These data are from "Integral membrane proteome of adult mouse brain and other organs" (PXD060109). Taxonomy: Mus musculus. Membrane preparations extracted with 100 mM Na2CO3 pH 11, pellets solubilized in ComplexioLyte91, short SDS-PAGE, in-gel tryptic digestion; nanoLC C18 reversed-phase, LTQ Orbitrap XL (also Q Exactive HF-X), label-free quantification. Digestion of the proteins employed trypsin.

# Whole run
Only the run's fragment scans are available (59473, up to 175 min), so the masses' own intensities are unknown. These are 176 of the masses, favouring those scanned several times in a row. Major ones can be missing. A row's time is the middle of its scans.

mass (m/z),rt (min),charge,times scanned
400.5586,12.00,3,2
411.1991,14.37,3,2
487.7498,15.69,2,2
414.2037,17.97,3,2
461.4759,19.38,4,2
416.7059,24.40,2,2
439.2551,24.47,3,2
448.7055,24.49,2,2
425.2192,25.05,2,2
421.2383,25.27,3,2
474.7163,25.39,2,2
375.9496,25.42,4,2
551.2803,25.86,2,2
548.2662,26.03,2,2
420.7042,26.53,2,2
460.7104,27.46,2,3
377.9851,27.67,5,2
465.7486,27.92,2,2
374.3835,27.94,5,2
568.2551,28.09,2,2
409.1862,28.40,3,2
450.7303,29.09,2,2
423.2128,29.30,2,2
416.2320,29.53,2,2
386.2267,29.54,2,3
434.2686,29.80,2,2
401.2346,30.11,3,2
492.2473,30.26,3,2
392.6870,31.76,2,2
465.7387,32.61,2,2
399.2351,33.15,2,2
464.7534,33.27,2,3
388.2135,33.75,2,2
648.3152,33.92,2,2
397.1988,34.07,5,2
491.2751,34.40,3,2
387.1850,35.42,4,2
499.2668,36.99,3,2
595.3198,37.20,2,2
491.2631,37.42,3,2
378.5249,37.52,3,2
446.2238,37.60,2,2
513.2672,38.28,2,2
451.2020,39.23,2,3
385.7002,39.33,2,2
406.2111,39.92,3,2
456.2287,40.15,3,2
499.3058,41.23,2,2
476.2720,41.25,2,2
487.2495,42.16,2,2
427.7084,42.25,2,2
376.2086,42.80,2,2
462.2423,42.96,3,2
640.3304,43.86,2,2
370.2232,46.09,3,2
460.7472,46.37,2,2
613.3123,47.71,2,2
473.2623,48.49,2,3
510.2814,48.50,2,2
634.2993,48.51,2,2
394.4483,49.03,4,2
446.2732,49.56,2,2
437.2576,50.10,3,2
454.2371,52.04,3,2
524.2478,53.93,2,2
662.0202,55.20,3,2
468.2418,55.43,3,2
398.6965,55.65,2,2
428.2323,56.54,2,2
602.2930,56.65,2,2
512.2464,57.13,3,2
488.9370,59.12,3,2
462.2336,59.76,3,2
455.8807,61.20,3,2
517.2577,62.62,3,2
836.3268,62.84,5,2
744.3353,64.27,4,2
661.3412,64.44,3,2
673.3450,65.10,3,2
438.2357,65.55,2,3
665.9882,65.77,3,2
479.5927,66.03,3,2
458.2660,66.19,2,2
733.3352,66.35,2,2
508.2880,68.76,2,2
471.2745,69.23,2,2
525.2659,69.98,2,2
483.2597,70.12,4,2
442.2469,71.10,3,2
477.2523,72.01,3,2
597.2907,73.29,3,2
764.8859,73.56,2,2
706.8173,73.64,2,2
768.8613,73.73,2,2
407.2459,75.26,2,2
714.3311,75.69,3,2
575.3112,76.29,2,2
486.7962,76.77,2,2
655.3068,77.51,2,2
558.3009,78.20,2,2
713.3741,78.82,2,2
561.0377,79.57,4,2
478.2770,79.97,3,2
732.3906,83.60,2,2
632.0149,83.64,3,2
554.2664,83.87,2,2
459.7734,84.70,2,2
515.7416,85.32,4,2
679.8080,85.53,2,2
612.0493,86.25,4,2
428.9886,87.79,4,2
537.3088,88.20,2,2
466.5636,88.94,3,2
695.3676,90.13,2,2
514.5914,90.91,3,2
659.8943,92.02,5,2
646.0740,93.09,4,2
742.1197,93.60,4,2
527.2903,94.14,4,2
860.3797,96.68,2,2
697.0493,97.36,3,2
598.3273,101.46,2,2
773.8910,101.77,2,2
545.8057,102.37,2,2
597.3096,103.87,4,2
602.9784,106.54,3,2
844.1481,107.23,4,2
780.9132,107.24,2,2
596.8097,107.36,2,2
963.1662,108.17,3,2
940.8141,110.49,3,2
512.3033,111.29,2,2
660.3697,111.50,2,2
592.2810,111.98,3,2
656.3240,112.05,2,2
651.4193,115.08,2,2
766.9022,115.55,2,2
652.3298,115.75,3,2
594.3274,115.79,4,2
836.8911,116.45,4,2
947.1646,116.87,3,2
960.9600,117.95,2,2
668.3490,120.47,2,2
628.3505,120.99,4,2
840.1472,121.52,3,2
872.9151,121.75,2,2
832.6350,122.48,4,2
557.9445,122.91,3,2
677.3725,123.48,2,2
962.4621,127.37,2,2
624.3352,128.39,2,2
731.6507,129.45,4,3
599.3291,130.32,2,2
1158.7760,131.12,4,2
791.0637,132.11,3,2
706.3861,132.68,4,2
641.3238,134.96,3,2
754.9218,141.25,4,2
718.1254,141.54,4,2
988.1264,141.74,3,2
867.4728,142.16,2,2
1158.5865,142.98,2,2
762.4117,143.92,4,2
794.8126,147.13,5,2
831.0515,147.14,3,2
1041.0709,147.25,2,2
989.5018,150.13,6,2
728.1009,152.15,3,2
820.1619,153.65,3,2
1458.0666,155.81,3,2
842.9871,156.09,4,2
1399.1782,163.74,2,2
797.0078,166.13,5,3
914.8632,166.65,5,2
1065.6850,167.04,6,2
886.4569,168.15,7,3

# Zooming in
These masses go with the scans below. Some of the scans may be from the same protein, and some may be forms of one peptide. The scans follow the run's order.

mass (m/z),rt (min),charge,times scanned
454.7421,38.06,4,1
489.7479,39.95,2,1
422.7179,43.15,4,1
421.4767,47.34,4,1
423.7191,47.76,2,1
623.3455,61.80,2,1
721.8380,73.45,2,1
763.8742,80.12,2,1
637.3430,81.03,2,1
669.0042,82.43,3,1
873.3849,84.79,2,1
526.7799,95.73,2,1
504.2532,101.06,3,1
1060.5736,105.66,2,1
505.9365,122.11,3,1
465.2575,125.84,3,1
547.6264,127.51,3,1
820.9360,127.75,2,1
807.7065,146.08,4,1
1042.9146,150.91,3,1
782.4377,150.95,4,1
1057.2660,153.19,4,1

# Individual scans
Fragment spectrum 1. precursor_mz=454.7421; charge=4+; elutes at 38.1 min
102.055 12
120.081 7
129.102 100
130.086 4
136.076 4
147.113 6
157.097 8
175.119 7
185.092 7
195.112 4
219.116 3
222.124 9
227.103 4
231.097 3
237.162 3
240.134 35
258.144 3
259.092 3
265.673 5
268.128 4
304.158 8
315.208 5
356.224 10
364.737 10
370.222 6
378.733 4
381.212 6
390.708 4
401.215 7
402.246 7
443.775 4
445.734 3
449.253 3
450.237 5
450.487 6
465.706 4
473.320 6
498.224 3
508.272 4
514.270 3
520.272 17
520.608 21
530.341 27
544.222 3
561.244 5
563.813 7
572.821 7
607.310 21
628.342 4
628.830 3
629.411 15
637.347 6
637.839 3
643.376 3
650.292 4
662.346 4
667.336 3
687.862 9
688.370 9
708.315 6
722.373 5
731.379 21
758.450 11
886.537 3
Shortlist:
1) EKPSTEEEKEVGGLRK, 99%
Source protein: Zinc transporter SLC39A7 (Slc39a7, Q31125)
Peak labels: 147.113 (y1); 473.320 (y4); 237.162 (y4^2+); 530.341 (y5); 265.673 (y5^2+); 629.411 (y6); 315.208 (y6^2+); 758.450 (y7); 886.537 (y8); 443.775 (y8^2+); 572.821 (y10^2+); 637.347 (y11^2+); 687.862 (y12^2+); 731.379 (y13^2+); 520.272 (y14^3+); 258.144 (b2); 465.706 (b8^2+); 129.102 (y1-18); 130.086 (y1-17); 563.813 (y10-18^2+); 628.342 (y11-18^2+); 628.830 (y11-17^2+); 722.373 (y13-18^2+); 240.134 (b2-18); 102.055 (a1); 450.237 (precursor-18^4+); 450.487 (precursor-17^4+); 157.097 (internal VG); 185.092 (internal PS); 231.097 (internal TE); 259.092 (internal EE); 544.222 (internal PSTEE); 520.608 (y14^3+ isotope)

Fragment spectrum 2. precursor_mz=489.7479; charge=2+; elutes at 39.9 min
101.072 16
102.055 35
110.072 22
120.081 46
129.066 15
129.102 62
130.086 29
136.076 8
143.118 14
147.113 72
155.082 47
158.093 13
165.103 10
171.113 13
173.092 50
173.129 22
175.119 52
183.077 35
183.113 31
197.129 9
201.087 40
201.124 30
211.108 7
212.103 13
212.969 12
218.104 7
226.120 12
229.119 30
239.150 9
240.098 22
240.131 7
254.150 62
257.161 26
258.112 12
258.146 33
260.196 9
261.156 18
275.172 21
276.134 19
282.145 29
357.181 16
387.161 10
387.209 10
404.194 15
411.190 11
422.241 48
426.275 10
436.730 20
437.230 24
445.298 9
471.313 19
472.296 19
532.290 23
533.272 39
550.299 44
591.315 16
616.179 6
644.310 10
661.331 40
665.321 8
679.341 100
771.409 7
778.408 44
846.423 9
Shortlist:
1) EAVEQFQK, 99%
Source protein: Apolipoprotein A-IV (Apoa4, P06728)
Peak labels: 147.113 (y1); 275.172 (y2); 422.241 (y3); 550.299 (y4); 679.341 (y5); 778.408 (y6); 201.087 (b2); 129.102 (y1-18); 130.086 (y1-17); 257.161 (y2-18); 258.146 (y2-17); 532.290 (y4-18); 533.272 (y4-17); 661.331 (y5-18); 183.077 (b2-18); 282.145 (b3-18); 411.190 (b4-18); 102.055 (a1); 173.092 (a2); 143.118 (internal AV-28); 171.113 (internal AV); 201.124 (internal VE-28); 211.108 (internal VE-18); 229.119 (internal VE); 276.134 (internal QF); 404.194 (internal QFQ); 101.072 (Q immonium); 120.081 (F immonium)

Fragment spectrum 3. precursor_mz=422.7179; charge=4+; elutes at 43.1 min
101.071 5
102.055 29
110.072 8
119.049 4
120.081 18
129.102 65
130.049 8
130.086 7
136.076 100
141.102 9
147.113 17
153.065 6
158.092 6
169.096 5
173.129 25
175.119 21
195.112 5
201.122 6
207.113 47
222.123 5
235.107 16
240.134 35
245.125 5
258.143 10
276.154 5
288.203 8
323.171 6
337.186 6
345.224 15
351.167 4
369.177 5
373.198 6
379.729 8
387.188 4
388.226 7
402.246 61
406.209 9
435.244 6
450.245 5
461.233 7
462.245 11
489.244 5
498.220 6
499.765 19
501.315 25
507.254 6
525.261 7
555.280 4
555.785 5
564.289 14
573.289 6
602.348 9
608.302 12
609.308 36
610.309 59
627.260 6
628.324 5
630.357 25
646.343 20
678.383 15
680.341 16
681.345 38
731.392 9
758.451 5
Against scan 1, the neutral mass is about 128.10 Da lighter. Shared peaks include scan 1's b2. Moved by the same mass: that scan's y4 to 345.224 (y3 here), y5 to 402.246 (y4 here), y6 to 501.315 (y5 here), y7 to 630.357 (y6 here), y8 to 758.451 (y7 here).
Shortlist:
1) EKPSTEEEKEVGGLR, 99%
Source protein: Zinc transporter SLC39A7 (Slc39a7, Q31125)
Peak labels: 175.119 (y1); 288.203 (y2); 345.224 (y3); 402.246 (y4); 501.315 (y5); 630.357 (y6); 758.451 (y7); 379.729 (y7^2+); 573.289 (y10^2+); 258.143 (b2); 158.092 (y1-17); 435.244 (y8-18^2+); 499.765 (y9-18^2+); 564.289 (y10-18^2+); 240.134 (b2-18); 337.186 (b3-18); 169.096 (b3-18^2+); 525.261 (b5-18); 102.055 (a1); 369.177 (internal EEK-18); 387.188 (internal EEK)

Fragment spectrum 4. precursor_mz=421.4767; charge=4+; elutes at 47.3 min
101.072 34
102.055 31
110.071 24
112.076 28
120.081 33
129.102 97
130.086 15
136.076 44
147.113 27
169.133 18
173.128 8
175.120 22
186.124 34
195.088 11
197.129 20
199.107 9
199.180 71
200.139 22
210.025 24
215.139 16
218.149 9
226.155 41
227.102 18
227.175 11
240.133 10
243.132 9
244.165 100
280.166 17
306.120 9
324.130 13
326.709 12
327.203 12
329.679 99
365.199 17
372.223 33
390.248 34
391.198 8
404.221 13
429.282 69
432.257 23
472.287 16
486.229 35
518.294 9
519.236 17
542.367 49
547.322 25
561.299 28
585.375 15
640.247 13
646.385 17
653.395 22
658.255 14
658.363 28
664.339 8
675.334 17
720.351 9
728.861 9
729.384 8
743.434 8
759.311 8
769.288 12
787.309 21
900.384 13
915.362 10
Shortlist:
1) IIEGHYNGEQLGKPK, 90%
Source protein: Glycerol-3-phosphate acyltransferase 1, mitochondrial (Gpam, Q61586)
Peak labels: 147.113 (y1); 244.165 (y2); 429.282 (y4); 542.367 (y5); 664.339 (y12^2+); 728.861 (y13^2+); 227.175 (b2); 129.102 (y1-18); 130.086 (y1-17); 226.155 (y2-18); 653.395 (y6-17); 327.203 (y6-17^2+); 720.351 (y13-17^2+); 199.180 (a2); 306.120 (internal EGH-18); 324.130 (internal EGH); 101.072 (Q immonium); 102.055 (E immonium); 110.071 (H immonium); 136.076 (Y immonium)

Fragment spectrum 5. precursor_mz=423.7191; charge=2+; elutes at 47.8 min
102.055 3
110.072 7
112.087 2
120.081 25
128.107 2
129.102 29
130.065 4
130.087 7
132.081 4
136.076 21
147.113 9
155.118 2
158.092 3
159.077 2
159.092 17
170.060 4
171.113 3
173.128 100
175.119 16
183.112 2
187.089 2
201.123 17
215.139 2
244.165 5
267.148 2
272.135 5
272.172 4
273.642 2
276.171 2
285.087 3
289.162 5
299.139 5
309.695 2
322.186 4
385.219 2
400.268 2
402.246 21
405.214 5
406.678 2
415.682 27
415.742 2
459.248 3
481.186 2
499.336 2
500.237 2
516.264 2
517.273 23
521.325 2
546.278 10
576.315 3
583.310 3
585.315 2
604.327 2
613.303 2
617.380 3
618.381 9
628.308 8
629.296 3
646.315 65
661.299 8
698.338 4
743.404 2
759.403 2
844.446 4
Shortlist:
1) SLEDLNR, 99%
Source protein: Apolipoprotein A-IV (Apoa4, P06728)
Peak labels: 175.119 (y1); 289.162 (y2); 402.246 (y3); 517.273 (y4); 646.315 (y5); 759.403 (y6); 201.123 (b2); 158.092 (y1-17); 272.135 (y2-17); 385.219 (y3-17); 628.308 (y5-18); 183.112 (b2-18); 173.128 (a2); 102.055 (E immonium); 112.087 (R-17 immonium)

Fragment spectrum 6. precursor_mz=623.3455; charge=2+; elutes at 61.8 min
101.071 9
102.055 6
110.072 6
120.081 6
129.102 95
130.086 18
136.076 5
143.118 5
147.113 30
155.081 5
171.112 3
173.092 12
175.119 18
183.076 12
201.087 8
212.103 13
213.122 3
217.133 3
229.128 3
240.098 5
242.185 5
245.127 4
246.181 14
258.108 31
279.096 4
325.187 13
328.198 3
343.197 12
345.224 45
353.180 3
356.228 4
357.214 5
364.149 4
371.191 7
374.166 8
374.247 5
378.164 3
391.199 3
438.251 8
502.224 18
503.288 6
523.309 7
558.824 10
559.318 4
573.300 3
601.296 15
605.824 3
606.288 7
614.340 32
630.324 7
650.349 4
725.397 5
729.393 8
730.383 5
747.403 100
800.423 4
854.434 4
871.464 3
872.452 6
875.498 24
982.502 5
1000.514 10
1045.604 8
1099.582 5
Shortlist:
1) EAGLKPFEQVK, 99%
Source protein: Long-chain-fatty-acid--CoA ligase 1 (Acsl1, P41216)
Peak labels: 147.113 (y1); 246.181 (y2); 503.288 (y4); 650.349 (y5); 747.403 (y6); 875.498 (y7); 438.251 (y7^2+); 1045.604 (y9); 523.309 (y9^2+); 558.824 (y10^2+); 201.087 (b2); 258.108 (b3); 371.191 (b4); 872.452 (b8); 1000.514 (b9); 1099.582 (b10); 129.102 (y1-18); 130.086 (y1-17); 356.228 (y3-18); 357.214 (y3-17); 729.393 (y6-18); 730.383 (y6-17); 183.076 (b2-18); 240.098 (b3-18); 353.180 (b4-18); 725.397 (b7-18); 854.434 (b8-18); 982.502 (b9-18); 102.055 (a1); 173.092 (a2); 343.197 (a4); 614.340 (precursor-18^2+); 143.118 (internal GL-28); 171.112 (internal GL); 217.133 (internal PF-28); 242.185 (internal LK); 245.127 (internal PF); 601.296 (internal PFEQV); 101.071 (Q immonium); 120.081 (F immonium)

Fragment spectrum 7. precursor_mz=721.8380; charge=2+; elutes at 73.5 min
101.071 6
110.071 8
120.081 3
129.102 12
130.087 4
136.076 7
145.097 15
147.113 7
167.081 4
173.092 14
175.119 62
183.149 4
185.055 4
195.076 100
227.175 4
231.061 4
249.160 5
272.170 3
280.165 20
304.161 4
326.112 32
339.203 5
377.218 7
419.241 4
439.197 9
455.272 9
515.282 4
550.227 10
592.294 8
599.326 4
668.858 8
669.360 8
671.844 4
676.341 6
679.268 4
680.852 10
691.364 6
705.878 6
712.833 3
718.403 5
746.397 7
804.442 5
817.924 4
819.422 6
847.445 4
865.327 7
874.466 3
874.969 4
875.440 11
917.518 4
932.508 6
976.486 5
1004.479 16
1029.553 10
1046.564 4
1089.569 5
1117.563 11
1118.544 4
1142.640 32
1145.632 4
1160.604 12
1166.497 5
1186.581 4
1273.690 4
Shortlist:
1) RGLQGSFEELC[+47.9847]R, 90%
Source protein: Long-chain-fatty-acid--CoA ligase 1 (Acsl1, P41216)
Peak labels: 175.119 (y1); 326.112 (y2); 439.197 (y3); 455.272 (b4); 599.326 (b6); 746.397 (b7); 875.440 (b8); 1004.479 (b9); 1117.563 (b10); 550.227 (y4-18); 679.268 (y5-18); 718.403 (a7); 847.445 (a8); 976.486 (a9); 1089.569 (a10); 712.833 (precursor-18^2+); 101.071 (Q immonium); 120.081 (F immonium)

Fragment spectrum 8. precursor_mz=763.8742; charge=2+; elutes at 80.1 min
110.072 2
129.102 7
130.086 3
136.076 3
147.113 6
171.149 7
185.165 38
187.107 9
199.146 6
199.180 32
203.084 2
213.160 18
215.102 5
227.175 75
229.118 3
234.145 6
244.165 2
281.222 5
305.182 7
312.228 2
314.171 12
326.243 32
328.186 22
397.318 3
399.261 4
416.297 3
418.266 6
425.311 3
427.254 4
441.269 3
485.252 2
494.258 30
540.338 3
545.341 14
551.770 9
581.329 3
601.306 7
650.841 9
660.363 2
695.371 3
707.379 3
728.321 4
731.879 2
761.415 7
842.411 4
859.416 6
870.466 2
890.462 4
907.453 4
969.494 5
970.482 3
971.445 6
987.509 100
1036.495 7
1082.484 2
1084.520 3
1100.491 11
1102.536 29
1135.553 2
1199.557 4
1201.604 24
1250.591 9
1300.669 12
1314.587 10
Shortlist:
1) LVDVEEM[+15.9949]NYLASK, 99%
Source protein: Long-chain-fatty-acid--CoA ligase 1 (Acsl1, P41216)
Peak labels: 147.113 (y1); 234.145 (y2); 305.182 (y3); 418.266 (y4); 581.329 (y5); 695.371 (y6); 842.411 (y7); 971.445 (y8); 1100.491 (y9); 1199.557 (y10); 1314.587 (y11); 213.160 (b2); 328.186 (b3); 427.254 (b4); 129.102 (y1-18); 130.086 (y1-17); 907.453 (y8-64); 1036.495 (y9-64); 1082.484 (y9-18); 1250.591 (y11-64); 185.165 (a2); 399.261 (a4); 731.879 (precursor-64^2+); 314.171 (internal VDV); 136.076 (Y immonium)
Looks chimeric with: LLVVDPETDERLK [z=2] - 227.175 (b2); 326.243 (b3); 416.297 (y3); 425.311 (b4); 540.338 (b5); 545.341 (y4); 660.363 (y5); 761.415 (y6); 890.462 (y7); 987.509 (y8); 1102.536 (y9); 1201.604 (y10); 1300.669 (y11)

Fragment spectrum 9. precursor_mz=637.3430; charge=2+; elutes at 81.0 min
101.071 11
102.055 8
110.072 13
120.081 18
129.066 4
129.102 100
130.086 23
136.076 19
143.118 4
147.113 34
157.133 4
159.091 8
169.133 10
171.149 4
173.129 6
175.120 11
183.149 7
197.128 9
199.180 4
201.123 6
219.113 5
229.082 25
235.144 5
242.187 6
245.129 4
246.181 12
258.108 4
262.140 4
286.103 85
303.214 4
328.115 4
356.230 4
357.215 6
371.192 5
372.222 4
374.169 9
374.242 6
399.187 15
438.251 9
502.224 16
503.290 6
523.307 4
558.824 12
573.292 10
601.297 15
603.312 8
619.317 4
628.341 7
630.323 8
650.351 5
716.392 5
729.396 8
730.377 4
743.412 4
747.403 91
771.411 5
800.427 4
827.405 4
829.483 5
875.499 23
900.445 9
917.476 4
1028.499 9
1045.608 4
Compared with scan 6, the neutral mass is about 27.99 Da heavier. The peaks in common include that scan's y2, y5, y6, y7, y7^2+, y9, y9^2+ and y10^2+. Moved by the same mass: scan 6's b2 to 229.082, b3 to 286.103, b4 to 399.187, b8 to 900.445, b9 to 1028.499.
Shortlist:
1) [+27.9949]-EAGLKPFEQVK, 90%
Source protein: Long-chain-fatty-acid--CoA ligase 1 (Acsl1, P41216)
Peak labels: 147.113 (y1); 246.181 (y2); 374.242 (y3); 650.351 (y5); 747.403 (y6); 875.499 (y7); 438.251 (y7^2+); 1045.608 (y9); 523.307 (y9^2+); 558.824 (y10^2+); 229.082 (b2); 286.103 (b3); 399.187 (b4); 771.411 (b7); 900.445 (b8); 1028.499 (b9); 129.102 (y1-18); 130.086 (y1-17); 356.230 (y3-18); 357.215 (y3-17); 729.396 (y6-18); 730.377 (y6-17); 258.108 (a3); 371.192 (a4); 743.412 (a7); 628.341 (precursor-18^2+); 129.066 (internal AG); 242.187 (internal LK); 245.129 (internal PF); 374.169 (internal PFE); 601.297 (internal PFEQV); 101.071 (Q immonium); 102.055 (E immonium); 120.081 (F immonium)

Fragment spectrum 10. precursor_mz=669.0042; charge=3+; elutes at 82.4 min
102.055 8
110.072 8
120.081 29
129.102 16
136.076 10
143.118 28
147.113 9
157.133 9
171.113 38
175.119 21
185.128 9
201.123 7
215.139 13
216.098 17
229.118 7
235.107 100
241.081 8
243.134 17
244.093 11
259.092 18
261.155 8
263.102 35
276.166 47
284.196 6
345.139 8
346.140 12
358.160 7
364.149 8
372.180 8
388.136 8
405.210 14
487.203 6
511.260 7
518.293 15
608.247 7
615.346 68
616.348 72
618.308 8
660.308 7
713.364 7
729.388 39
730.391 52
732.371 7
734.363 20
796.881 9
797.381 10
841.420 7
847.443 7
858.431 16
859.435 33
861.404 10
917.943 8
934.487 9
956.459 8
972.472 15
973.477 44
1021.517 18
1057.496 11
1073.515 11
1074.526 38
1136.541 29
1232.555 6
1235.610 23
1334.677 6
Shortlist:
1) VALEEEVVDSSISEKENK, 99%
Source protein: Polymeric immunoglobulin receptor (Pigr, O70570)
Peak labels: 147.113 (y1); 261.155 (y2); 518.293 (y4); 734.363 (y6); 847.443 (y7); 934.487 (y8); 1021.517 (y9); 511.260 (y9^2+); 1136.541 (y10); 1235.610 (y11); 618.308 (y11^2+); 1334.677 (y12); 732.371 (y13^2+); 796.881 (y14^2+); 861.404 (y15^2+); 917.943 (y16^2+); 171.113 (b2); 284.196 (b3); 129.102 (y1-18); 143.118 (a2); 358.160 (internal EEV); 388.136 (internal EEE); 487.203 (internal EEEV); 102.055 (E immonium); 797.381 (y14^2+ isotope)

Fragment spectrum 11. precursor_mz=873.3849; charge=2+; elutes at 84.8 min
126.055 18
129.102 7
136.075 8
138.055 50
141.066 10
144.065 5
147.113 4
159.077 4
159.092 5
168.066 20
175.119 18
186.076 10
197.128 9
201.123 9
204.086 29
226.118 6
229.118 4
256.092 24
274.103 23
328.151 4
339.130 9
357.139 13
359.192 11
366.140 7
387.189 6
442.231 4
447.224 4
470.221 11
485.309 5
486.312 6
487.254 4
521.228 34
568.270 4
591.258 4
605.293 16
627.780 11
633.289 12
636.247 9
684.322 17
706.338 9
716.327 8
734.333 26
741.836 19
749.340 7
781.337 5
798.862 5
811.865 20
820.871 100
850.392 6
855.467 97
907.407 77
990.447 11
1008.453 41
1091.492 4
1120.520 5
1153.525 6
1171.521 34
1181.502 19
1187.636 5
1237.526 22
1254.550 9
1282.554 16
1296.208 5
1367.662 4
Shortlist: no confident match

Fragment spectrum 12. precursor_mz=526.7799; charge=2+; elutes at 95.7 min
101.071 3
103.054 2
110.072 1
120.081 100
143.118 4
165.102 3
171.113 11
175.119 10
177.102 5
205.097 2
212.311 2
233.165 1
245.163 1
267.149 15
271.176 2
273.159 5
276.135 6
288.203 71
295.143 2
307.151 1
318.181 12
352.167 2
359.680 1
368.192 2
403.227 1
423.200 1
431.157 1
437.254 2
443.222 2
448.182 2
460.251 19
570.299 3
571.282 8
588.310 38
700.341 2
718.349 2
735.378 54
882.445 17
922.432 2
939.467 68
Shortlist:
1) IGFFQGDIR, 99%
Source protein: Long-chain-fatty-acid--CoA ligase 1 (Acsl1, P41216) (or a close relative)
Peak labels: 175.119 (y1); 288.203 (y2); 403.227 (y3); 460.251 (y4); 588.310 (y5); 735.378 (y6); 368.192 (y6^2+); 882.445 (y7); 939.467 (y8); 171.113 (b2); 318.181 (b3); 271.176 (y2-17); 443.222 (y4-17); 570.299 (y5-18); 571.282 (y5-17); 718.349 (y6-17); 359.680 (y6-17^2+); 922.432 (y8-17); 143.118 (a2); 177.102 (internal GF-28); 205.097 (internal GF); 267.149 (internal FF-28); 276.135 (internal FQ); 295.143 (internal FF); 352.167 (internal GFF); 423.200 (internal FFQ); 448.182 (internal FQGD); 101.071 (Q immonium); 120.081 (F immonium)

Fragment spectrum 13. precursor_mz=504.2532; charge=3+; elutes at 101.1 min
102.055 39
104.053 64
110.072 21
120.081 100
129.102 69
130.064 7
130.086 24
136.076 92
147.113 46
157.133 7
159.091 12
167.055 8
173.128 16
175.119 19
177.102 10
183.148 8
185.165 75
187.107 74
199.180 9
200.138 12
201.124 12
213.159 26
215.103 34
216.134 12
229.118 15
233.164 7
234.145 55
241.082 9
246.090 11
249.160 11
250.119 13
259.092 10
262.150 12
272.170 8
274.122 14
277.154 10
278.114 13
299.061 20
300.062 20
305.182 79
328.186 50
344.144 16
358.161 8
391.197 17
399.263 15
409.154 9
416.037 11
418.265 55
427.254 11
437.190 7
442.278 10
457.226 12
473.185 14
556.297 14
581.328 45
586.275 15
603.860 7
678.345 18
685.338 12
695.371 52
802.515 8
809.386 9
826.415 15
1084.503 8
Relative to scan 8, the neutral mass is about 16.00 Da lighter. The peaks in common include scan 8's b3, b4, y1, y2, y3, y4, y5 and y6. Shifted by that mass: scan 8's y7 to 826.415, y9 to 1084.503.
Shortlist:
1) LVDVEEMNYLASK, 99%
Source protein: Long-chain-fatty-acid--CoA ligase 1 (Acsl1, P41216)
Peak labels: 147.113 (y1); 234.145 (y2); 305.182 (y3); 418.265 (y4); 581.328 (y5); 695.371 (y6); 826.415 (y7); 1084.503 (y9); 213.159 (b2); 328.186 (b3); 427.254 (b4); 556.297 (b5); 685.338 (b6); 129.102 (y1-18); 130.086 (y1-17); 216.134 (y2-18); 201.124 (y4-17^2+); 678.345 (y6-17); 809.386 (y7-17); 185.165 (a2); 399.263 (a4); 187.107 (internal VD-28); 215.103 (internal VD); 229.118 (internal VE); 241.082 (internal EE-18); 246.090 (internal MN); 249.160 (internal YL-28); 250.119 (internal NY-28); 259.092 (internal EE); 277.154 (internal YL); 278.114 (internal NY); 344.144 (internal DVE); 358.161 (internal VEE); 391.197 (internal NYL); 409.154 (internal MNY); 473.185 (internal DVEE); 102.055 (E immonium); 104.053 (M immonium); 136.076 (Y immonium)

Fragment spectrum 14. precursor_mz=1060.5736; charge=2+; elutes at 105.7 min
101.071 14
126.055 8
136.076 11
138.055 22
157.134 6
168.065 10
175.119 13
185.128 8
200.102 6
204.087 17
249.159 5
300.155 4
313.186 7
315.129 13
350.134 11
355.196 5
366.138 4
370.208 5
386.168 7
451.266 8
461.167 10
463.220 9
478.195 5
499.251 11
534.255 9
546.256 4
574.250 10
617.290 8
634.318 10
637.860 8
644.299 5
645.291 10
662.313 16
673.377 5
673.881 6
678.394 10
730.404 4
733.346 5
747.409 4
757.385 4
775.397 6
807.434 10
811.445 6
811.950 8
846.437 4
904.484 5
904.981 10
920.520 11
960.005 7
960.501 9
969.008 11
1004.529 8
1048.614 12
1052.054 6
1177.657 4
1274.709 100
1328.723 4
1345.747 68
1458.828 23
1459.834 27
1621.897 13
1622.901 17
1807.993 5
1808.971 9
Shortlist:
1) LAQGEYIAPEKIENIYLR, 99%
Source protein: Long-chain-fatty-acid--CoA ligase 1 (Acsl1, P41216)
Peak labels: 175.119 (y1); 451.266 (y3); 678.394 (y5); 807.434 (y6); 920.520 (y7); 1048.614 (y8); 1177.657 (y9); 1274.709 (y10); 637.860 (y10^2+); 1345.747 (y11); 673.377 (y11^2+); 1458.828 (y12); 1621.897 (y13); 811.445 (y13^2+); 904.484 (y15^2+); 185.128 (b2); 313.186 (b3); 370.208 (b4); 499.251 (b5); 662.313 (b6); 775.397 (b7); 846.437 (b8); 1328.723 (y11-17); 960.005 (y16-17^2+); 644.299 (b6-18); 645.291 (b6-17); 757.385 (b7-18); 157.134 (a2); 634.318 (a6); 747.409 (a7); 1052.054 (precursor-17^2+); 200.102 (internal AQ); 315.129 (internal QGE); 350.134 (internal GEY); 355.196 (internal PEK); 386.168 (internal AQGE); 463.220 (internal GEYI); 478.195 (internal QGEY); 101.071 (Q immonium); 136.076 (Y immonium); 673.881 (y11^2+ isotope); 811.950 (y13^2+ isotope); 960.501 (y16-17^2+ isotope); 1459.834 (y12 isotope); 1622.901 (y13 isotope)

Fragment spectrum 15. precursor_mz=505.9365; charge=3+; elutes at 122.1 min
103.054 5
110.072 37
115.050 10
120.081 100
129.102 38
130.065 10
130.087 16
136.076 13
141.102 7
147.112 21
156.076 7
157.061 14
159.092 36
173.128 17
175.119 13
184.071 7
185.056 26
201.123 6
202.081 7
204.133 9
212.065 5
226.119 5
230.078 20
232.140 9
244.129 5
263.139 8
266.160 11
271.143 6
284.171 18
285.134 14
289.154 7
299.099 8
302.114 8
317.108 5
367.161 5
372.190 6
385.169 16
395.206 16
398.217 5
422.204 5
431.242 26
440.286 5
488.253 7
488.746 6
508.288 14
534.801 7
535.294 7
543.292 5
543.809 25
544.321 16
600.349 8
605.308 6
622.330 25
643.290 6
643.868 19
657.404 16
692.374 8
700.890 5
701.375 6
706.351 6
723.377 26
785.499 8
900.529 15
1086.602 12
Shortlist:
1) NN[+0.9840]SLWDKLIFHK, 80%
2) N[+0.9840]NSLWDKLIFHK, 15%
Localization is not certain.
Source protein: Long-chain-fatty-acid--CoA ligase 1 (Acsl1, P41216)
Peak labels, assuming the first: 147.112 (y1); 284.171 (y2); 431.242 (y3); 544.321 (y4); 657.404 (y5); 785.499 (y6); 900.529 (y7); 1086.602 (y8); 543.809 (y8^2+); 600.349 (y9^2+); 643.868 (y10^2+); 701.375 (y11^2+); 230.078 (b2); 317.108 (b3); 543.292 (b9^2+); 129.102 (y1-18); 130.087 (y1-17); 266.160 (y2-18); 534.801 (y8-18^2+); 535.294 (y8-17^2+); 692.374 (y11-18^2+); 212.065 (b2-18); 299.099 (b3-18); 202.081 (a2); 173.128 (internal SL-28); 201.123 (internal SL); 244.129 (internal DK); 285.134 (internal FH); 302.114 (internal WD); 398.217 (internal IFH); 110.072 (H immonium); 120.081 (F immonium); 159.092 (W immonium)

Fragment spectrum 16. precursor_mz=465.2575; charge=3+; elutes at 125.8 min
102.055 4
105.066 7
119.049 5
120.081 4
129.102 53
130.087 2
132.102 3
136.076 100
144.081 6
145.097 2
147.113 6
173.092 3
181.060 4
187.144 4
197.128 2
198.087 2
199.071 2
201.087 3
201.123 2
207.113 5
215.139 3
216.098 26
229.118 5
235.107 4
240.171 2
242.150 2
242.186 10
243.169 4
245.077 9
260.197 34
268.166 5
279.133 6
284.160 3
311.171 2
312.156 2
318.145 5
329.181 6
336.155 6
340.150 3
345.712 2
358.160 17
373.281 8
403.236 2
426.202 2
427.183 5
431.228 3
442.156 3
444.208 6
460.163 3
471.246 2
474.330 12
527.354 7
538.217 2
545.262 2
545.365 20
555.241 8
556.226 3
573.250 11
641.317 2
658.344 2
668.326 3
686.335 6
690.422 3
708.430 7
Shortlist:
1) SQIDELYATIKI, 99%
Source protein: Long-chain-fatty-acid--CoA ligase 1 (Acsl1, P41216)
Peak labels: 132.102 (y1); 260.197 (y2); 373.281 (y3); 187.144 (y3^2+); 474.330 (y4); 545.365 (y5); 708.430 (y6); 216.098 (b2); 329.181 (b3); 444.208 (b4); 573.250 (b5); 686.335 (b6); 242.186 (y2-18); 243.169 (y2-17); 527.354 (y5-18); 690.422 (y6-18); 345.712 (y6-18^2+); 198.087 (b2-18); 199.071 (b2-17); 311.171 (b3-18); 312.156 (b3-17); 426.202 (b4-18); 427.183 (b4-17); 555.241 (b5-18); 556.226 (b5-17); 668.326 (b6-18); 658.344 (a6); 145.097 (internal AT-28); 173.092 (internal AT); 197.128 (internal TI-18); 201.123 (internal ID-28); 207.113 (internal YA-28); 215.139 (internal TI); 229.118 (internal ID); 235.107 (internal YA); 242.150 (internal QI); 245.077 (internal DE); 318.145 (internal YAT-18); 336.155 (internal YAT); 340.150 (internal IDE-18); 358.160 (internal IDE); 471.246 (internal IDEL); 102.055 (E immonium); 136.076 (Y immonium)

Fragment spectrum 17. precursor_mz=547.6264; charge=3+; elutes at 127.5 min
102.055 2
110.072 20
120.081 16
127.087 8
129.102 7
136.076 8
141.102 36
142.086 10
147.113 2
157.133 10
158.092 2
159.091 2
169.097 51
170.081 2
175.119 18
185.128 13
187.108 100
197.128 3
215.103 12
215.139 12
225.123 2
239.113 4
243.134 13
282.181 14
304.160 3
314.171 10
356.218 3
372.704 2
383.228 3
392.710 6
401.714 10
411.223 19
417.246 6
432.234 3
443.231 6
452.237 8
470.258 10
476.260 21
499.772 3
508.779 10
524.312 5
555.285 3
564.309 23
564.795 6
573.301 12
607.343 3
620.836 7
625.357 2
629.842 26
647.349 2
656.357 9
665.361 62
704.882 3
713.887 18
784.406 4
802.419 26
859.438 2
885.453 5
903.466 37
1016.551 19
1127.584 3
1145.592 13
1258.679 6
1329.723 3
Shortlist:
1) DVPALEITHTFLER, 99%
Source protein: Amine oxidase [flavin-containing] A (Maoa, Q64133)
Peak labels: 175.119 (y1); 304.160 (y2); 417.246 (y3); 564.309 (y4); 665.361 (y5); 802.419 (y6); 401.714 (y6^2+); 903.466 (y7); 452.237 (y7^2+); 1016.551 (y8); 508.779 (y8^2+); 1145.592 (y9); 573.301 (y9^2+); 1258.679 (y10); 629.842 (y10^2+); 1329.723 (y11); 713.887 (y12^2+); 476.260 (y12^3+); 215.103 (b2); 158.092 (y1-17); 647.349 (y5-18); 784.406 (y6-18); 392.710 (y6-18^2+); 885.453 (y7-18); 443.231 (y7-18^2+); 499.772 (y8-18^2+); 1127.584 (y9-18); 620.836 (y10-18^2+); 656.357 (y11-18^2+); 704.882 (y12-18^2+); 187.108 (a2); 141.102 (internal PA-28); 157.133 (internal AL-28); 169.097 (internal PA); 185.128 (internal AL); 197.128 (internal VP); 215.139 (internal IT); 225.123 (internal LE-18); 239.113 (internal TH); 243.134 (internal LE); 282.181 (internal PAL); 314.171 (internal ALE); 356.218 (internal LEI); 411.223 (internal PALE); 625.357 (internal PALEIT); 102.055 (E immonium); 110.072 (H immonium); 120.081 (F immonium)

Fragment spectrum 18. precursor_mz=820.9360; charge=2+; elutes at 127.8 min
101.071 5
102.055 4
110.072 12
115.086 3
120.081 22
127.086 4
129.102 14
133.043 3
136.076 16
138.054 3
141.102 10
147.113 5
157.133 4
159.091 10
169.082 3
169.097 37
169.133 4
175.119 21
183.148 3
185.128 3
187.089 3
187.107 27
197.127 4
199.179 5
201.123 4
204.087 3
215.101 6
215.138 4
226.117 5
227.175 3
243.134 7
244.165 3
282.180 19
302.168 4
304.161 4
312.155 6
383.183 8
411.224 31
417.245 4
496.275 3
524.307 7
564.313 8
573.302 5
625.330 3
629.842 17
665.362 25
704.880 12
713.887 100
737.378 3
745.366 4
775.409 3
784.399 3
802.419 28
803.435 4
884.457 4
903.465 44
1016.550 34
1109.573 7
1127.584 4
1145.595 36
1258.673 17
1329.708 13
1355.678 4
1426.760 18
The same neutral mass as scan 17, at another charge and at about the same time. Shared peaks include scan 17's y7, y8, y9, y9^2+, y10, y10^2+, y11 and y12^2+.
Shortlist:
1) DVPALEITHTFLER, 99%
Source protein: Amine oxidase [flavin-containing] A (Maoa, Q64133)
Peak labels: 175.119 (y1); 304.161 (y2); 417.245 (y3); 564.313 (y4); 665.362 (y5); 802.419 (y6); 903.465 (y7); 1016.550 (y8); 1145.595 (y9); 573.302 (y9^2+); 1258.673 (y10); 629.842 (y10^2+); 1329.708 (y11); 1426.760 (y12); 713.887 (y12^2+); 215.101 (b2); 312.155 (b3); 496.275 (b5); 1127.584 (y9-18); 704.880 (y12-18^2+); 187.107 (a2); 141.102 (internal PA-28); 157.133 (internal AL-28); 169.097 (internal PA); 169.133 (internal VP-28); 185.128 (internal AL); 197.127 (internal VP); 215.138 (internal IT); 243.134 (internal LE); 282.180 (internal PAL); 411.224 (internal PALE); 524.307 (internal PALEI); 102.055 (E immonium); 110.072 (H immonium); 120.081 (F immonium)

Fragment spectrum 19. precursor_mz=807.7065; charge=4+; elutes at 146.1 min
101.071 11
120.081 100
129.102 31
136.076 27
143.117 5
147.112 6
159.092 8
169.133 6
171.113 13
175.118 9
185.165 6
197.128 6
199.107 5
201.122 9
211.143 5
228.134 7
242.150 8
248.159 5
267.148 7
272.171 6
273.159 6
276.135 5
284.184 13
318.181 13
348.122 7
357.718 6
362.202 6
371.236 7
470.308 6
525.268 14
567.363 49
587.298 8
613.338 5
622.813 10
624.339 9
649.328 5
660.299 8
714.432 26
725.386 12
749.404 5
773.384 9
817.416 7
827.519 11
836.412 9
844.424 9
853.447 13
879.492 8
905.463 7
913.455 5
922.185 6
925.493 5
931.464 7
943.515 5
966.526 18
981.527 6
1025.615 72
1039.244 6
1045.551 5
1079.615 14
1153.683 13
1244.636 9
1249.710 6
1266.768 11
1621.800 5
Relative to scan 12, this peptide measures about 2175.25 Da heavier. Recurring here: that scan's b2, b3 and y1.
Shortlist:
1) IGFFQGDIRLLMDDLKVLQPTIFPVVPR, 90%
Source protein: Long-chain-fatty-acid--CoA ligase 1 (Acsl1, P41216)
Peak labels: 175.118 (y1); 272.171 (y2); 371.236 (y3); 470.308 (y4); 567.363 (y5); 284.184 (y5^2+); 714.432 (y6); 357.718 (y6^2+); 827.519 (y7); 1025.615 (y9); 1153.683 (y10); 1266.768 (y11); 171.113 (b2); 318.181 (b3); 1621.800 (b14); 981.527 (b17^2+); 1249.710 (y11-17); 143.117 (a2); 169.133 (internal PV-28); 197.128 (internal PV); 199.107 (internal PT); 242.150 (internal LQ); 276.135 (internal FQ); 101.071 (Q immonium); 120.081 (F immonium)

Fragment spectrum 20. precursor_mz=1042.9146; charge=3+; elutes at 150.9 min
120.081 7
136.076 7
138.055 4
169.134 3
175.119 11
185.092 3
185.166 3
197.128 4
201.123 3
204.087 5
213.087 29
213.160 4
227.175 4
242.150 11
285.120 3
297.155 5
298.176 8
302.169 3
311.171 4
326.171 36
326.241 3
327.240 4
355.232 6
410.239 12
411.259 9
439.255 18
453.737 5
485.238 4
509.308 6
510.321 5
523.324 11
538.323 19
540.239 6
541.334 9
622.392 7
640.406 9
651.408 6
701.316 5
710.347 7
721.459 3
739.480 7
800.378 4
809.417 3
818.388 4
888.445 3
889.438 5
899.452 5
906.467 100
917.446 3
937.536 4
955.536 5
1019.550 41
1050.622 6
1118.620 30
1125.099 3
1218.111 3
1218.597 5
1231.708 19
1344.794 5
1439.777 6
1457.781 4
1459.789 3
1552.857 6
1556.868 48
Shortlist:
1) AGLLSVVVDTLSSNTIPDILVIPVGISYDR, 99%
Source protein: Glycerol-3-phosphate acyltransferase 1, mitochondrial (Gpam, Q61586)
Peak labels: 175.119 (y1); 540.239 (y4); 710.347 (y6); 809.417 (y7); 906.467 (y8); 453.737 (y8^2+); 1019.550 (y9); 1118.620 (y10); 1231.708 (y11); 1344.794 (y12); 1556.868 (y14); 242.150 (b3); 355.232 (b4); 541.334 (b6); 640.406 (b7); 955.536 (b10); 1457.781 (b15); 889.438 (y8-17); 523.324 (b6-18); 622.392 (b7-18); 721.459 (b8-18); 937.536 (b10-18); 1050.622 (b11-18); 1439.777 (b15-18); 1552.857 (b16-18); 327.240 (a4); 169.134 (internal PV-28); 185.092 (internal PD-28); 185.166 (internal LV-28); 197.128 (internal PV); 201.123 (internal LS); 213.087 (internal PD); 213.160 (internal LV); 227.175 (internal LL); 302.169 (internal TLS); 326.171 (internal IPD); 326.241 (internal ILV); 439.255 (internal IPDI); 538.323 (internal PDILV); 651.408 (internal PDILVI); 136.076 (Y immonium)

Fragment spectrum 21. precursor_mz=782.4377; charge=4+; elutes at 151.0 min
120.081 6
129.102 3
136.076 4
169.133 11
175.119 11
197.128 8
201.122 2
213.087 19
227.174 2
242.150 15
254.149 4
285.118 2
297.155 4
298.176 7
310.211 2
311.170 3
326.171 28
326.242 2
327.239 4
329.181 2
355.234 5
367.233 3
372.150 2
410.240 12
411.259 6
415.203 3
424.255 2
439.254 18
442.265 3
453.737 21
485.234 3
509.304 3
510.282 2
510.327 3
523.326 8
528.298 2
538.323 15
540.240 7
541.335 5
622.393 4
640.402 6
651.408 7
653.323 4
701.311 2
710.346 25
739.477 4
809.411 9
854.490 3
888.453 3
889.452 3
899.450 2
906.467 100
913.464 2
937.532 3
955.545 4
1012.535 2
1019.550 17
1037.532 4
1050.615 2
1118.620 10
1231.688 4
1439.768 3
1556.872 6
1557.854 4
The same neutral mass as scan 20, in a different charge state and at about the same time. The peaks in common include scan 20's y4, y6, y7, y8, y8^2+, y9, y10 and y14.
Shortlist:
1) AGLLSVVVDTLSSNTIPDILVIPVGISYDR, 99%
Source protein: Glycerol-3-phosphate acyltransferase 1, mitochondrial (Gpam, Q61586)
Peak labels: 175.119 (y1); 540.240 (y4); 653.323 (y5); 710.346 (y6); 809.411 (y7); 906.467 (y8); 453.737 (y8^2+); 1019.550 (y9); 510.282 (y9^2+); 1118.620 (y10); 1556.872 (y14); 242.150 (b3); 355.234 (b4); 442.265 (b5); 541.335 (b6); 640.402 (b7); 739.477 (b8); 854.490 (b9); 955.545 (b10); 888.453 (y8-18); 424.255 (b5-18); 523.326 (b6-18); 622.393 (b7-18); 937.532 (b10-18); 1050.615 (b11-18); 1439.768 (b15-18); 327.239 (a4); 169.133 (internal PV-28); 197.128 (internal PV); 201.122 (internal LS); 213.087 (internal PD); 227.174 (internal LL); 254.149 (internal PVG); 310.211 (internal VIP); 311.170 (internal NTI-18); 326.171 (internal IPD); 326.242 (internal ILV); 329.181 (internal NTI); 367.233 (internal IPVG); 439.254 (internal IPDI); 538.323 (internal PDILV); 651.408 (internal PDILVI); 136.076 (Y immonium)

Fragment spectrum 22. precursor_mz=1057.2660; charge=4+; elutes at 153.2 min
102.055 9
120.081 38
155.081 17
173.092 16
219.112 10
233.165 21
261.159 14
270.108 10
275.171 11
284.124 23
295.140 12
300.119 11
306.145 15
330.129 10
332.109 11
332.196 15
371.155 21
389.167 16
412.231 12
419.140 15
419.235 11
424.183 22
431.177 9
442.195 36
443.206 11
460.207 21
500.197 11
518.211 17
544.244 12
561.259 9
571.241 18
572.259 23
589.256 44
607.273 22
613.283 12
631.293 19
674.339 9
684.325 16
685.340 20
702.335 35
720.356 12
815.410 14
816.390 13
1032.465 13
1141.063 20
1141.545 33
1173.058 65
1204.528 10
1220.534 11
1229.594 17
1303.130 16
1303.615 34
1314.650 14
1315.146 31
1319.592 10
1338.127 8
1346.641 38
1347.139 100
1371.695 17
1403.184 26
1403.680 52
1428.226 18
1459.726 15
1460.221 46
Shortlist:
1) ATESAFIASTDDVLISFLPLAHM[+15.9949]FETVVEC[+57.0215]VMLC[+57.0215]HGAK, 95%
2) ATESAFIASTDDVLISFLPLAHMFETVVEC[+57.0215]VM[+15.9949]LC[+57.0215]HGAK, 5%
Localization is not certain.
Source protein: Long-chain-fatty-acid--CoA ligase 1 (Acsl1, P41216)
Peak labels, assuming the first: 275.171 (y3); 412.231 (y4); 572.259 (y5); 685.340 (y6); 816.390 (y7); 1204.528 (y10); 1032.465 (y17^2+); 1173.058 (y20^2+); 1229.594 (y21^2+); 1303.130 (y22^2+); 1346.641 (y23^2+); 1403.184 (y24^2+); 1459.726 (y25^2+); 173.092 (b2); 389.167 (b4); 460.207 (b5); 607.273 (b6); 720.356 (b7); 1314.650 (y23-64^2+); 1338.127 (y23-17^2+); 155.081 (b2-18); 284.124 (b3-18); 371.155 (b4-18); 442.195 (b5-18); 1403.680 (b14-18); 219.112 (internal AF); 233.165 (internal FI-28); 261.159 (internal FI); 306.145 (internal SAF); 330.129 (internal DDV); 332.109 (internal TDD); 332.196 (internal AFI); 419.140 (internal STDD); 431.177 (internal TDDV); 102.055 (E immonium); 120.081 (F immonium); 1315.146 (y23-64^2+ isotope); 1347.139 (y23^2+ isotope); 1460.221 (y25^2+ isotope)

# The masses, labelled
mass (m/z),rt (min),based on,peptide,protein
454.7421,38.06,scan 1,EKPSTEEEKEVGGLRK,Slc39a7
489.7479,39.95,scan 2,EAVEQFQK,Apoa4
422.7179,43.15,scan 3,EKPSTEEEKEVGGLR,Slc39a7
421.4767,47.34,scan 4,IIEGHYNGEQLGKPK,Gpam
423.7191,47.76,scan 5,SLEDLNR,Apoa4
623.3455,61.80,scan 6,EAGLKPFEQVK,Acsl1
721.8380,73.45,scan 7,RGLQGSFEELC[+47.9847]R,Acsl1
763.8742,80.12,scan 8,LVDVEEM[+15.9949]NYLASK,Acsl1
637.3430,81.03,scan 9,[+27.9949]-EAGLKPFEQVK,Acsl1
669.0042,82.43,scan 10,VALEEEVVDSSISEKENK,Pigr
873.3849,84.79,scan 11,no label,-
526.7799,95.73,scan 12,IGFFQGDIR,Acsl1 (or a close relative)
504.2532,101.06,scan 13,LVDVEEMNYLASK,Acsl1
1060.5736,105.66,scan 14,LAQGEYIAPEKIENIYLR,Acsl1
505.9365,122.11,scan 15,NN[+0.9840]SLWDKLIFHK (site uncertain),Acsl1
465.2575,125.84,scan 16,SQIDELYATIKI,Acsl1
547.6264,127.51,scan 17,DVPALEITHTFLER,Maoa
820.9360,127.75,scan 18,DVPALEITHTFLER,Maoa
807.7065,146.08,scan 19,IGFFQGDIRLLMDDLKVLQPTIFPVVPR,Acsl1
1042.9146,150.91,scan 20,AGLLSVVVDTLSSNTIPDILVIPVGISYDR,Gpam
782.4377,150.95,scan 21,AGLLSVVVDTLSSNTIPDILVIPVGISYDR,Gpam
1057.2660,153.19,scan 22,ATESAFIASTDDVLISFLPLAHM[+15.9949]FETVVEC[+57.0215]VMLC[+57.0215]HGAK (site uncertain),Acsl1

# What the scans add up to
- Scans 1 and 3: 2 peptides of Zinc transporter SLC39A7 (Slc39a7, Q31125). These scans cover residues 280-295 of its 476 residues.
- Scans 2 and 5: 2 peptides of Apolipoprotein A-IV (Apoa4, P06728). These scans cover residues 44-51 and 288-294 of its 395 residues.
- Scans 4, 20 and 21: 2 peptides of Glycerol-3-phosphate acyltransferase 1, mitochondrial (Gpam, Q61586). These scans cover residues 329-373 of its 827 residues.
- Scans 6, 7, 8, 9, 12, 13, 14, 15, 16, 19 and 22: 9 peptides of Long-chain-fatty-acid--CoA ligase 1 (Acsl1, P41216). These scans cover residues 304-369, 409-420, 492-504, 563-580, 616-627, 645-655 and 688-699 of its 699 residues. 1 of the peptides could also come from a close relative.